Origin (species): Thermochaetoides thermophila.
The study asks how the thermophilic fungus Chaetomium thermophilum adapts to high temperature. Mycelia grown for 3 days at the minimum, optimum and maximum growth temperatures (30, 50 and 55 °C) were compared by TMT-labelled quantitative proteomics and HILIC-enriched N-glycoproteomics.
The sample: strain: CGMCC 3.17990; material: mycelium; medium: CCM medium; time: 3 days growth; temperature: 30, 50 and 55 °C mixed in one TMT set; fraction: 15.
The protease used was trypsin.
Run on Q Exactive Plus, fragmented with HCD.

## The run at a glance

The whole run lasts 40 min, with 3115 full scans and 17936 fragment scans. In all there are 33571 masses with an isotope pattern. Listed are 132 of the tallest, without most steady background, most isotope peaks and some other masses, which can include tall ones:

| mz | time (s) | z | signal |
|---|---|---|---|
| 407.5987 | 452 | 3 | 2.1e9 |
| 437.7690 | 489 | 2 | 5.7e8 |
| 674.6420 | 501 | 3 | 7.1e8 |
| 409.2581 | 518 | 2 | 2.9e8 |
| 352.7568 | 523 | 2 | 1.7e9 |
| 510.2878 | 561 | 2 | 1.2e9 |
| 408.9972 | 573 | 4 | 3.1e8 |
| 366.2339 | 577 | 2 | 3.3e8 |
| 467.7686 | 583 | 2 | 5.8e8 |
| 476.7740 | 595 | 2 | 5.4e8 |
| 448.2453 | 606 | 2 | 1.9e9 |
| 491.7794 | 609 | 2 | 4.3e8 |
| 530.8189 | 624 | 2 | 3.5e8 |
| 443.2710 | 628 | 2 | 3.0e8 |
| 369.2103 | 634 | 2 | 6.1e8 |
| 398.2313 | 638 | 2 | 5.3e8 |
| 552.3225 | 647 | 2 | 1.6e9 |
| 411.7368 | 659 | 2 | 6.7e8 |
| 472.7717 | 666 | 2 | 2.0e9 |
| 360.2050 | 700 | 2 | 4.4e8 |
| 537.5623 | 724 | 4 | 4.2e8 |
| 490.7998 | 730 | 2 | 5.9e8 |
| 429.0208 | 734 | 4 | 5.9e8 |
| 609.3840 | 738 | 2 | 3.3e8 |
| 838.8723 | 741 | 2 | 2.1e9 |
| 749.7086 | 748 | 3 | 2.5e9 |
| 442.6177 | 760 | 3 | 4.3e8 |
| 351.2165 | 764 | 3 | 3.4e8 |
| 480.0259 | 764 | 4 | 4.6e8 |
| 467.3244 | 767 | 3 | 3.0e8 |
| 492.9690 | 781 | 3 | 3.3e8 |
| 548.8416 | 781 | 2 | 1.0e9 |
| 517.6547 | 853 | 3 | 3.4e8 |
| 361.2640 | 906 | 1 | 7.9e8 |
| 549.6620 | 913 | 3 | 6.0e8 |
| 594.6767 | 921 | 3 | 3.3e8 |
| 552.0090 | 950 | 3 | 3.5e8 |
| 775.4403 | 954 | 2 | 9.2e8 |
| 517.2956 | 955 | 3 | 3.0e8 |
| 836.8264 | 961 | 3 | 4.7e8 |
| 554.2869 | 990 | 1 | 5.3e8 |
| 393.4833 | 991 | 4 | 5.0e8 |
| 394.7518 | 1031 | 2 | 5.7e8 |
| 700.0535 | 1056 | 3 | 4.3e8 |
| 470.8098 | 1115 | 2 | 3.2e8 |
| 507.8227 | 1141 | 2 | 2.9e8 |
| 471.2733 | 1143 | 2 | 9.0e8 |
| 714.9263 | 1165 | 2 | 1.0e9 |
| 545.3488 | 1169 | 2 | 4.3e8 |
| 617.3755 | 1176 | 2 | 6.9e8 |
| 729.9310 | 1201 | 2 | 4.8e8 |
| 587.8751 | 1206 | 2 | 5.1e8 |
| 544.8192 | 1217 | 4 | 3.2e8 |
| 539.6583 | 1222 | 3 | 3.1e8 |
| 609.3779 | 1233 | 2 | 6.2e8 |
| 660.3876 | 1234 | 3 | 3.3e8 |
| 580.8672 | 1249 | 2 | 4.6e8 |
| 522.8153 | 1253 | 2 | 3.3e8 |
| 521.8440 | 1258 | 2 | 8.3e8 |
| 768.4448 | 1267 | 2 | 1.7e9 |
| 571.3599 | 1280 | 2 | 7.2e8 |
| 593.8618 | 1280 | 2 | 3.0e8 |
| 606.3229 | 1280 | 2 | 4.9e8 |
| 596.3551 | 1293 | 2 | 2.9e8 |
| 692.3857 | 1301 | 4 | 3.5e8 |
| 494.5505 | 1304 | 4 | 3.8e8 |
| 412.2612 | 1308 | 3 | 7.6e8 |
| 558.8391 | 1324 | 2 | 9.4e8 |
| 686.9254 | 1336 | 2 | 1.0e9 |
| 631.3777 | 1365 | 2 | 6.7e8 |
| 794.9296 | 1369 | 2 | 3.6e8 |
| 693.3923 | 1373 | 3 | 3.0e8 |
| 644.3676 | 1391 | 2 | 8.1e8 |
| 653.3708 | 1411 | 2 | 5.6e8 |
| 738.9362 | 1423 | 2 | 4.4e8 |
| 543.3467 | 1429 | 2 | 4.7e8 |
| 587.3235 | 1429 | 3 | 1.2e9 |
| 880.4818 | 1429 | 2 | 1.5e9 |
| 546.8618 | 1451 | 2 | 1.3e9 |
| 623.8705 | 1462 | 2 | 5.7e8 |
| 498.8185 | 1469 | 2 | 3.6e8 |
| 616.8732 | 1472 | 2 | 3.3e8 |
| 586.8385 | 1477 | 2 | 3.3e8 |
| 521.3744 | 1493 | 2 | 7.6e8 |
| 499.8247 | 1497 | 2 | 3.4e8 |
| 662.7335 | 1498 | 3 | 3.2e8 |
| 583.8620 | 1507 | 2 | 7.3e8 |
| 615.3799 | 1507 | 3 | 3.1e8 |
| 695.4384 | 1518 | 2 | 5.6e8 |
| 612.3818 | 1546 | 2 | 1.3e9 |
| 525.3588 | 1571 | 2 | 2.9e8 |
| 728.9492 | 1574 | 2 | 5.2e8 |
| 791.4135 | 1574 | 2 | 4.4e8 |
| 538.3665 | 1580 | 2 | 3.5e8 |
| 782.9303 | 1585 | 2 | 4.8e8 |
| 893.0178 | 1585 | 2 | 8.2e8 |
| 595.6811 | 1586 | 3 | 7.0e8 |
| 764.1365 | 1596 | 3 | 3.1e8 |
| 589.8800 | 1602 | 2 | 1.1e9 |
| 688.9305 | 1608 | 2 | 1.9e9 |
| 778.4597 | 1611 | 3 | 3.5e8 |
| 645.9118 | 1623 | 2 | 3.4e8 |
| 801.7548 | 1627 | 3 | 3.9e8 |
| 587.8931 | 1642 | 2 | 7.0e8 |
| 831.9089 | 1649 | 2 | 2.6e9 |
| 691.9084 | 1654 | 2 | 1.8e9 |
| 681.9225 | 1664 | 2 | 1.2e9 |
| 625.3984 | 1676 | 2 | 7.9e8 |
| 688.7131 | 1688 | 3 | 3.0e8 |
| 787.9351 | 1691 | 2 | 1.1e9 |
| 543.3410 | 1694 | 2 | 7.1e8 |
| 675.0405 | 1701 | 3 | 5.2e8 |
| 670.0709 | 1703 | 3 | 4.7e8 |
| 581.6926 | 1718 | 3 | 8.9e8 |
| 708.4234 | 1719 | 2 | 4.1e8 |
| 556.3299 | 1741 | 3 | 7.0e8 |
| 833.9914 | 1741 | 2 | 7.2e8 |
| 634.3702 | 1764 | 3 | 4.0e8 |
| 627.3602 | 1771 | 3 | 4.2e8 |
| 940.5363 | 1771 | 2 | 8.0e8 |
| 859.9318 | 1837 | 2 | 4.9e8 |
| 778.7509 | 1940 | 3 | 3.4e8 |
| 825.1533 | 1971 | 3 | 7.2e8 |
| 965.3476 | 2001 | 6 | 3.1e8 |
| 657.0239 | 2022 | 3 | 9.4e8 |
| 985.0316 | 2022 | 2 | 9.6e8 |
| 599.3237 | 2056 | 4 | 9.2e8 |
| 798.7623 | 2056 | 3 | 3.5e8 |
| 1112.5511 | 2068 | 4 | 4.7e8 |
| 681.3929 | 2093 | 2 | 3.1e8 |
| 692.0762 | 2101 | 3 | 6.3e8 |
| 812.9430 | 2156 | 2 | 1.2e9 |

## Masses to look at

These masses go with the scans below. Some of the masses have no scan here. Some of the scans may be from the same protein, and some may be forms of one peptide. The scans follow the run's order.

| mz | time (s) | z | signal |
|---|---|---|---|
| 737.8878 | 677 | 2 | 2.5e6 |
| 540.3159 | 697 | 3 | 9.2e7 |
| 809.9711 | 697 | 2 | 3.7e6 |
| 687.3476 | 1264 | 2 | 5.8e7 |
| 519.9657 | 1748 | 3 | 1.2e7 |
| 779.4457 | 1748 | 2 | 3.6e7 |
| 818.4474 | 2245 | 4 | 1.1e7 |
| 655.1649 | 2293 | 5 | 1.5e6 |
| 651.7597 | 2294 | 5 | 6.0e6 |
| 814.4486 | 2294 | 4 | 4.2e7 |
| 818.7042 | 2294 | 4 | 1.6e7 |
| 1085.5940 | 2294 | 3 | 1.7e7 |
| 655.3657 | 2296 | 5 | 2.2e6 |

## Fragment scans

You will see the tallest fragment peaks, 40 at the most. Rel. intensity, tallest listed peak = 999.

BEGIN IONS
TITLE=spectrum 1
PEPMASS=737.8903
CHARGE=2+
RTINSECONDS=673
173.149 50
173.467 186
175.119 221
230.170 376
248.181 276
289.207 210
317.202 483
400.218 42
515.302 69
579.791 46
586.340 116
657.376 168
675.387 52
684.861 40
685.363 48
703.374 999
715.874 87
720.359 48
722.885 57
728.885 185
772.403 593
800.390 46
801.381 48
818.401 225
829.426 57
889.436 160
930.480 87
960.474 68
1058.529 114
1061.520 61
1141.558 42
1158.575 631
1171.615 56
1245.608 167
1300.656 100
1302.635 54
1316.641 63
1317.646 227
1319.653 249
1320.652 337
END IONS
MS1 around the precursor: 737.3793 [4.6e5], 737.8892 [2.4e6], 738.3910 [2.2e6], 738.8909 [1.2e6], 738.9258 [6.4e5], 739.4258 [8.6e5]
Peptide candidates:
* [+229.1629]-SPTAADGTQLER (0.99)
Source protein: Elongation factor 2 (CTHT_0033570, G0S5T7, Chaetomium thermophilum)
Fragment ions:
- 175.119: y1+
- 230.170: cleaved tag
- 289.207: a1+
- 317.202: b1+
- 400.218: y3-NH3+
- 515.302: b3+
- 579.791: y11++
- 586.340: b4+
- 657.376: b5+
- 685.363: y6-H2O+
- 703.374: y6+
- 728.885: parent-H2O++
- 772.403: b6+
- 800.390: y7-H2O+
- 801.381: y7-NH3+
- 818.401: y7+
- 829.426: b7+
- 889.436: y8+
- 930.480: b8+
- 960.474: y9+
- 1058.529: b9+
- 1061.520: y10+
- 1141.558: y11-NH3+
- 1158.575: y11+
- 1171.615: b10+
- 1300.656: b11+

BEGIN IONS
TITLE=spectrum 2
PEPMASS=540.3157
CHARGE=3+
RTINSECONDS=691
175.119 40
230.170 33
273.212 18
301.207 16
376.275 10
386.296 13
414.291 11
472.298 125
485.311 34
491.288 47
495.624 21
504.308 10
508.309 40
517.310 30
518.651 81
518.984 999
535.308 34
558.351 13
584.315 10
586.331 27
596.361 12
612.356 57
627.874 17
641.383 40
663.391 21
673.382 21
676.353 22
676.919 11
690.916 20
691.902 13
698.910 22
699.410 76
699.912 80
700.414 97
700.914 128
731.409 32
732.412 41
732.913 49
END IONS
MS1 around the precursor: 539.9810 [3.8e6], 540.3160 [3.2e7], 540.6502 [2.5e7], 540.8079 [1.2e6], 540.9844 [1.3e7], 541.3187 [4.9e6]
Peptide candidates:
* [+229.1629]-ALM[+15.9949]DK[+229.1629]PTNVR (0.99)
Source protein: Elongation factor 2 (CTHT_0033570, G0S5T7, Chaetomium thermophilum)
Fragment ions:
- 175.119: y1+
- 230.170: cleaved tag
- 273.212: a1+
- 301.207: b1+
- 386.296: a2+
- 414.291: b2+
- 472.298: y6++
- 508.309: b5-H2O++
- 517.310: b5++
- 518.984: parent-CH4SO+++
- 586.331: y5+
- 612.356: b4-CH4SO+
- 673.382: b8++
- 676.353: b4+

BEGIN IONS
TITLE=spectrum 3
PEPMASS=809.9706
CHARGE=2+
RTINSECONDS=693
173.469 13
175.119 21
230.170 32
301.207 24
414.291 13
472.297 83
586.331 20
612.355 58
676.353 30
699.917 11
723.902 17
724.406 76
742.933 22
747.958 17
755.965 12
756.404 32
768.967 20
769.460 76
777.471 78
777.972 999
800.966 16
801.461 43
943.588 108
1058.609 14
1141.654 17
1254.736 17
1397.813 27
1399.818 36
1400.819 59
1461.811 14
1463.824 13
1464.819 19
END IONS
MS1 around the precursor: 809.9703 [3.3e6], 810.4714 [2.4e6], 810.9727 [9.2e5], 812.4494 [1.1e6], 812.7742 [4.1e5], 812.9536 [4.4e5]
The same neutral mass as scan 2, in a different charge state and at about the same time. Recurring here: that scan's b1+, b2+, b4+, y1+, y5+ and y6++.
Peptide candidates:
* [+229.1629]-ALM[+15.9949]DK[+229.1629]PTNVR (0.99)
Source protein: Elongation factor 2 (CTHT_0033570, G0S5T7, Chaetomium thermophilum)
Fragment ions:
- 175.119: y1+
- 230.170: cleaved tag
- 301.207: b1+
- 414.291: b2+
- 472.297: y6++
- 586.331: y5+
- 612.355: b4-CH4SO+
- 676.353: b4+
- 777.972: parent-CH4SO++
- 800.966: parent-H2O++
- 801.461: parent-NH3++
- 943.588: y6+
- 1058.609: y7+
- 1141.654: y8-CH4SO+
- 1254.736: y9-CH4SO+

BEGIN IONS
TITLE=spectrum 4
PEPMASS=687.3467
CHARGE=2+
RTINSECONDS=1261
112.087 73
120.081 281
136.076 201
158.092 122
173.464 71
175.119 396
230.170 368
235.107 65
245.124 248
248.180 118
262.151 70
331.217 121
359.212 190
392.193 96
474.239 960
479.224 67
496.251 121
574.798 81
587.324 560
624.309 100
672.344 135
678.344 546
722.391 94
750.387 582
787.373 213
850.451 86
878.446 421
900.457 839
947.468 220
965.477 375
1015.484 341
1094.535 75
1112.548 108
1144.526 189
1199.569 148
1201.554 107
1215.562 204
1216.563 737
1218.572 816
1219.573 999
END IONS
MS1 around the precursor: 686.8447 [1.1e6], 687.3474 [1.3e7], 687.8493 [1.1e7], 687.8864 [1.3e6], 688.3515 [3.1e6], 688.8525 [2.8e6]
Peptide candidates:
* [+229.1629]-EDLYQSFSR (0.99)
Source protein: Elongation factor 2 (CTHT_0033570, G0S5T7, Chaetomium thermophilum)
Fragment ions:
- 112.087: imm(R-NH3)
- 120.081: imm(F)
- 136.076: imm(Y)
- 158.092: y1-NH3+
- 175.119: y1+
- 230.170: cleaved tag
- 235.107: int(SF)
- 245.124: y2-NH3+
- 262.151: y2+
- 331.217: a1+
- 359.212: b1+
- 392.193: y3-NH3+
- 474.239: b2+
- 479.224: y4-NH3+
- 496.251: y4+
- 587.324: b3+
- 624.309: y5+
- 678.344: parent-H2O++
- 722.391: a4+
- 750.387: b4+
- 787.373: y6+
- 850.451: a5+
- 878.446: b5+
- 900.457: y7+
- 947.468: b6-H2O+
- 965.477: b6+
- 1015.484: y8+
- 1094.535: b7-H2O+
- 1112.548: b7+
- 1199.569: b8+

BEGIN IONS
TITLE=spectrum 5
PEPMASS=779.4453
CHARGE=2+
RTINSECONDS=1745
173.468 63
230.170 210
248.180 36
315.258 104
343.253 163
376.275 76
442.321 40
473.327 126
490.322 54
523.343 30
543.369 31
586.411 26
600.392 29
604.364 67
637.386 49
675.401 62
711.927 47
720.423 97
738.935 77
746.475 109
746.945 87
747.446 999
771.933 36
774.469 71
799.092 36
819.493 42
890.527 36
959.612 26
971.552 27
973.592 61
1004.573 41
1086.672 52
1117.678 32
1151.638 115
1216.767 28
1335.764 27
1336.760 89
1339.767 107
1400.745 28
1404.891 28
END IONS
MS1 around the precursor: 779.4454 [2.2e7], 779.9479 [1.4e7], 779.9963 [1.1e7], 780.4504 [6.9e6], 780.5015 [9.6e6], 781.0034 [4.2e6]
Peptide candidates:
* [+229.1629]-IFNAVM[+15.9949]NFK[+229.1629] (0.99)
Source protein: Elongation factor 2 (CTHT_0033570, G0S5T7, Chaetomium thermophilum)
Fragment ions:
- 230.170: cleaved tag
- 315.258: a1+
- 343.253: b1+
- 376.275: y1+
- 490.322: b2+
- 523.343: y2+
- 604.364: b3+
- 637.386: y3+
- 675.401: b4+
- 720.423: y4-CH4SO+
- 746.475: a5+
- 747.446: parent-CH4SO++
- 774.469: b5+
- 819.493: y5-CH4SO+
- 890.527: y6-CH4SO+
- 971.552: b7-CH4SO+
- 1004.573: y7-CH4SO+
- 1151.638: y8-CH4SO+
Looks chimeric with: [+229.1629]-IVTGPLYLPK[+229.1629] (2+), giving b2+ 442.321, y2+ 473.327, b3+ 543.369, y3+ 586.411, b4+ 600.392, y6+ 959.612, b7+ 973.592, b8+ 1086.672, y8+ 1117.678

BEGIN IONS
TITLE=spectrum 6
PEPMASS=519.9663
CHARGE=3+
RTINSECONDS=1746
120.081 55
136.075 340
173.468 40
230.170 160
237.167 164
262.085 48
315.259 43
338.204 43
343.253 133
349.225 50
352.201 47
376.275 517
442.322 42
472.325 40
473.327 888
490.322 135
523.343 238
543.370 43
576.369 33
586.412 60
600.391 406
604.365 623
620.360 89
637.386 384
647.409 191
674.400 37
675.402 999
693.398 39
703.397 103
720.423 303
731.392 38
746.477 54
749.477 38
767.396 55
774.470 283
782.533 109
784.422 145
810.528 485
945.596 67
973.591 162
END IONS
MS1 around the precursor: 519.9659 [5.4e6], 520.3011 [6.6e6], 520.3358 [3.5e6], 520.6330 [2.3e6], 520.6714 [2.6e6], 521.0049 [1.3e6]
The same neutral mass as scan 5, at another charge and at about the same time. Shared peaks include scan 5's b1+, b2+, b3+, b4+, b5+, y1+, y2+ and y3+.
Peptide candidates:
* [+229.1629]-IFNAVM[+15.9949]NFK[+229.1629] (0.99)
Source protein: Elongation factor 2 (CTHT_0033570, G0S5T7, Chaetomium thermophilum)
Fragment ions:
- 120.081: imm(F)
- 230.170: cleaved tag
- 262.085: int(M[+15.9949]N)
- 315.259: a1+
- 343.253: b1+
- 376.275: y1+
- 490.322: b2+
- 523.343: y2+
- 576.369: a3+
- 604.365: b3+
- 620.360: y3-NH3+
- 637.386: y3+
- 647.409: a4+
- 675.402: b4+
- 720.423: y4-CH4SO+
- 746.477: a5+
- 767.396: y4-NH3+
- 774.470: b5+
- 784.422: y4+

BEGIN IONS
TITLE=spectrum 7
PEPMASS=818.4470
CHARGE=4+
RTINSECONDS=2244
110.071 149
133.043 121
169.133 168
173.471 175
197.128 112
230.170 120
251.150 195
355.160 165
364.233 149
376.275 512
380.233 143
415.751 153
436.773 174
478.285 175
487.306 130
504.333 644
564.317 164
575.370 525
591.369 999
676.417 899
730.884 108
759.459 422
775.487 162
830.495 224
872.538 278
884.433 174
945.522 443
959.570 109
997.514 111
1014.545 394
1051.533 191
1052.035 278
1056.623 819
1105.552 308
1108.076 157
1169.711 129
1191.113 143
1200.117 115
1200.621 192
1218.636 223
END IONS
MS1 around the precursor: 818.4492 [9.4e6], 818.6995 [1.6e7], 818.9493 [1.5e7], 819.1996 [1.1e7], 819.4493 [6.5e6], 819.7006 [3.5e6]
Peptide candidates:
* [+229.1629]-TFLPAADC[+57.0215]LLEM[+15.9949]MILHLPSPVTAQK[+229.1629] (0.50)
* [+229.1629]-TFLPAADC[+57.0215]LLEMM[+15.9949]ILHLPSPVTAQK[+229.1629] (0.50)
Source protein: Elongation factor 2 (CTHT_0033570, G0S5T7, Chaetomium thermophilum)
Fragment ions, assuming the first:
- 110.071: imm(H)
- 133.043: imm(C(cam))
- 169.133: int(PV-CO)
- 197.128: int(PV)
- 230.170: cleaved tag
- 251.150: int(LH)
- 355.160: int(PAAD)
- 364.233: int(ILH)
- 376.275: y1+
- 436.773: y6++
- 478.285: b2+
- 487.306: y2-NH3+
- 504.333: y2+
- 575.370: y3+
- 591.369: b3+
- 676.417: y4+
- 759.459: b5+
- 775.487: y5+
- 830.495: b6+
- 872.538: y6+
- 945.522: b7+
- 959.570: y7+
- 1051.533: b16++
- 1052.035: b16++ M+1
- 1056.623: y8+
- 1105.552: b8+
- 1108.076: b17++
- 1169.711: y9+
- 1191.113: b19-H2O++
- 1200.117: b19++
- 1200.621: b9-H2O+
- 1218.636: b9+

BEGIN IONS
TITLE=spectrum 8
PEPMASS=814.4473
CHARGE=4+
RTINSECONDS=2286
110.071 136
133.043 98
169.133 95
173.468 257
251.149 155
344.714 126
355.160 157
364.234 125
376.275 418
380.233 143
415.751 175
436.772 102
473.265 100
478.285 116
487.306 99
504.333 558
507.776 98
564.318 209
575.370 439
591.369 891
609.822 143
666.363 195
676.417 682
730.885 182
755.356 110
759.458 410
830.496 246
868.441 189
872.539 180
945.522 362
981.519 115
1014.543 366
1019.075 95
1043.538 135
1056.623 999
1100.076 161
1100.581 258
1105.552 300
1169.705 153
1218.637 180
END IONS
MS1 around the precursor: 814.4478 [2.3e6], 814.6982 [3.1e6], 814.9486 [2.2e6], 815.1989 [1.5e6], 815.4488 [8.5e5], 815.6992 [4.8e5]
Peptide candidates:
* [+229.1629]-TFLPAADC[+57.0215]LLEMMILHLPSPVTAQK[+229.1629] (0.99)
Source protein: Elongation factor 2 (CTHT_0033570, G0S5T7, Chaetomium thermophilum)
Fragment ions:
- 110.071: imm(H)
- 133.043: imm(C(cam))
- 251.149: int(LH)
- 355.160: int(PAAD)
- 364.234: int(ILH)
- 376.275: y1+
- 436.772: y6++
- 478.285: b2+
- 487.306: y2-NH3+
- 504.333: y2+
- 575.370: y3+
- 591.369: b3+
- 676.417: y4+
- 759.458: b5+
- 830.496: b6+
- 872.539: y6+
- 945.522: b7+
- 1019.075: y16++
- 1043.538: b16++
- 1056.623: y8+
- 1100.076: b17++
- 1100.581: b17++ M+1
- 1105.552: b8+
- 1169.705: y9+
- 1218.637: b9+

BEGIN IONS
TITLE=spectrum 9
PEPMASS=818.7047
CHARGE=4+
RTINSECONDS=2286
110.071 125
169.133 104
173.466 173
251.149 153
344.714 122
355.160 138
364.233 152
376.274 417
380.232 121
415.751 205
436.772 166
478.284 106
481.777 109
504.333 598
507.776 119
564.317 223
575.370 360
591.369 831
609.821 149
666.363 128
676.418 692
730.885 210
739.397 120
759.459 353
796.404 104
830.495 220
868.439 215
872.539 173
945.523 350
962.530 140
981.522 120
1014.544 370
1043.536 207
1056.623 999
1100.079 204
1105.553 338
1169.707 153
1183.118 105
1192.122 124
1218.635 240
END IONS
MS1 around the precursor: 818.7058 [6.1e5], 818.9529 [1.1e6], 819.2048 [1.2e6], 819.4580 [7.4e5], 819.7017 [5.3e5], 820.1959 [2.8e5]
Peptide candidates:
* [+229.1629]-TFLPAADC[+57.0215]LLEMM[+15.9949]ILHLPSPVTAQK[+229.1629] as its M+1 isotope (0.75)
* [+229.1629]-TFLPAADC[+57.0215]LLEM[+15.9949]MILHLPSPVTAQK[+229.1629] as its M+1 isotope (0.15)
Source protein: Elongation factor 2 (CTHT_0033570, G0S5T7, Chaetomium thermophilum)
Fragment ions, assuming the first:
- 110.071: imm(H)
- 251.149: int(LH)
- 355.160: int(PAAD)
- 364.233: int(ILH)
- 376.274: y1+
- 436.772: y6++
- 478.284: b2+
- 504.333: y2+
- 575.370: y3+
- 591.369: b3+
- 676.418: y4+
- 759.459: b5+
- 830.495: b6+
- 872.539: y6+
- 945.523: b7+
- 1056.623: y8+
- 1105.553: b8+
- 1169.707: y9+
- 1218.635: b9+

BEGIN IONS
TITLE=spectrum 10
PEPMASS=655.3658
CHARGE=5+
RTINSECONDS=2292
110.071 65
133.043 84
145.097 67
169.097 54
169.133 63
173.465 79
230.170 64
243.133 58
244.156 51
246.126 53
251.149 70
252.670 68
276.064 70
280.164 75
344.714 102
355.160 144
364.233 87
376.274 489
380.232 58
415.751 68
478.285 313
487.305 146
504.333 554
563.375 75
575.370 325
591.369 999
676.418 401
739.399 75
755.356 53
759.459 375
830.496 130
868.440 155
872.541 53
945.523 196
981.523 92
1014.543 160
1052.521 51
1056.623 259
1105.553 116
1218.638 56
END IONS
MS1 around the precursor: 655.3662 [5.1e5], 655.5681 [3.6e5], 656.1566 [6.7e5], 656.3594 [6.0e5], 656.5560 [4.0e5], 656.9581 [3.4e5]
Peptide candidates:
* [+229.1629]-TFLPAADC[+57.0215]LLEMM[+15.9949]ILHLPSPVTAQK[+229.1629] as its M+2 isotope (0.45)
* [+229.1629]-TFLPAADC[+57.0215]LLEM[+15.9949]MILHLPSPVTAQK[+229.1629] as its M+2 isotope (0.45)
Source protein: Elongation factor 2 (CTHT_0033570, G0S5T7, Chaetomium thermophilum)
Fragment ions, assuming the first:
- 110.071: imm(H)
- 133.043: imm(C(cam))
- 169.097: int(PA)
- 230.170: cleaved tag
- 243.133: int(LE)
- 244.156: y2-NH3++
- 251.149: int(LH)
- 252.670: y2++
- 276.064: int(DC[+57.0215])
- 355.160: int(PAAD)
- 364.233: int(ILH)
- 376.274: y1+
- 478.285: b2+
- 487.305: y2-NH3+
- 504.333: y2+
- 563.375: a3+
- 575.370: y3+
- 591.369: b3+
- 676.418: y4+
- 759.459: b5+
- 830.496: b6+
- 872.541: y6+
- 945.523: b7+
- 1056.623: y8+
- 1105.553: b8+
- 1218.638: b9+

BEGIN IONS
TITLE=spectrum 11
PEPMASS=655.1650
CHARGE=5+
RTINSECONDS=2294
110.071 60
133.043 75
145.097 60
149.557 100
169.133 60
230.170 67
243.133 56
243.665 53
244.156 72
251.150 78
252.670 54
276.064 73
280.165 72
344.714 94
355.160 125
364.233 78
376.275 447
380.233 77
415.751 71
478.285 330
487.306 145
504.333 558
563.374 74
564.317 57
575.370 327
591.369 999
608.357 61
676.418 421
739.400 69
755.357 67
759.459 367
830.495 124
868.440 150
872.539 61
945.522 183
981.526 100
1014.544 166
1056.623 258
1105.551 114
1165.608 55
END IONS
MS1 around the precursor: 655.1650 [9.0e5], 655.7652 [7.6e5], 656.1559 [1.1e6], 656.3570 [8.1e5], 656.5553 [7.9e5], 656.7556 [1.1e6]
Peptide candidates:
* [+229.1629]-TFLPAADC[+57.0215]LLEMM[+15.9949]ILHLPSPVTAQK[+229.1629] as its M+1 isotope (0.45)
* [+229.1629]-TFLPAADC[+57.0215]LLEM[+15.9949]MILHLPSPVTAQK[+229.1629] as its M+1 isotope (0.45)
Source protein: Elongation factor 2 (CTHT_0033570, G0S5T7, Chaetomium thermophilum)
Fragment ions, assuming the first:
- 110.071: imm(H)
- 133.043: imm(C(cam))
- 230.170: cleaved tag
- 243.133: int(LE)
- 244.156: y2-NH3++
- 251.150: int(LH)
- 252.670: y2++
- 276.064: int(DC[+57.0215])
- 355.160: int(PAAD)
- 364.233: int(ILH)
- 376.275: y1+
- 478.285: b2+
- 487.306: y2-NH3+
- 504.333: y2+
- 563.374: a3+
- 575.370: y3+
- 591.369: b3+
- 676.418: y4+
- 759.459: b5+
- 830.495: b6+
- 872.539: y6+
- 945.522: b7+
- 1056.623: y8+
- 1105.551: b8+

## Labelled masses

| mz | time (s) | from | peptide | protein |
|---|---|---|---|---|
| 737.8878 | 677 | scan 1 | [+229.1629]-SPTAADGTQLER | Elongation factor 2 (G0S5T7) |
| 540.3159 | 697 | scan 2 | [+229.1629]-ALM[+15.9949]DK[+229.1629]PTNVR | Elongation factor 2 (G0S5T7) |
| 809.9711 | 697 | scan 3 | [+229.1629]-ALM[+15.9949]DK[+229.1629]PTNVR | Elongation factor 2 (G0S5T7) |
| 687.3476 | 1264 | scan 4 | [+229.1629]-EDLYQSFSR | Elongation factor 2 (G0S5T7) |
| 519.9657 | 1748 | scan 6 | [+229.1629]-IFNAVM[+15.9949]NFK[+229.1629] | Elongation factor 2 (G0S5T7) |
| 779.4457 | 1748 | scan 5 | [+229.1629]-IFNAVM[+15.9949]NFK[+229.1629] | Elongation factor 2 (G0S5T7) |
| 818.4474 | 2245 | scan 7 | [+229.1629]-TFLPAADC[+57.0215]LLEM[+15.9949]MILHLPSPVTAQK[+229.1629] (site uncertain) | Elongation factor 2 (G0S5T7) |
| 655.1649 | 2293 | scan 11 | [+229.1629]-TFLPAADC[+57.0215]LLEMM[+15.9949]ILHLPSPVTAQK[+229.1629] as its M+1 isotope (site uncertain) | Elongation factor 2 (G0S5T7) |
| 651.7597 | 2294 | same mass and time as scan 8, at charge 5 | [+229.1629]-TFLPAADC[+57.0215]LLEMMILHLPSPVTAQK[+229.1629] | Elongation factor 2 (G0S5T7) |
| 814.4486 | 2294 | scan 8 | [+229.1629]-TFLPAADC[+57.0215]LLEMMILHLPSPVTAQK[+229.1629] | Elongation factor 2 (G0S5T7) |
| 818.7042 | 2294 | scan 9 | [+229.1629]-TFLPAADC[+57.0215]LLEMM[+15.9949]ILHLPSPVTAQK[+229.1629] as its M+1 isotope (site uncertain) | Elongation factor 2 (G0S5T7) |
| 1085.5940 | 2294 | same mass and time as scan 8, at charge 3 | [+229.1629]-TFLPAADC[+57.0215]LLEMMILHLPSPVTAQK[+229.1629] | Elongation factor 2 (G0S5T7) |
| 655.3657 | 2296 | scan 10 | [+229.1629]-TFLPAADC[+57.0215]LLEMM[+15.9949]ILHLPSPVTAQK[+229.1629] as its M+2 isotope (site uncertain) | Elongation factor 2 (G0S5T7) |

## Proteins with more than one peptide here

- Scans 1, 2, 3, 4, 5, 6, 7, 8, 9, 10 and 11: 5 peptides of Elongation factor 2 (CTHT_0033570, G0S5T7, Chaetomium thermophilum). These scans cover residues 11-20, 174-182, 262-273, 286-294 and 328-352 of its 845 residues.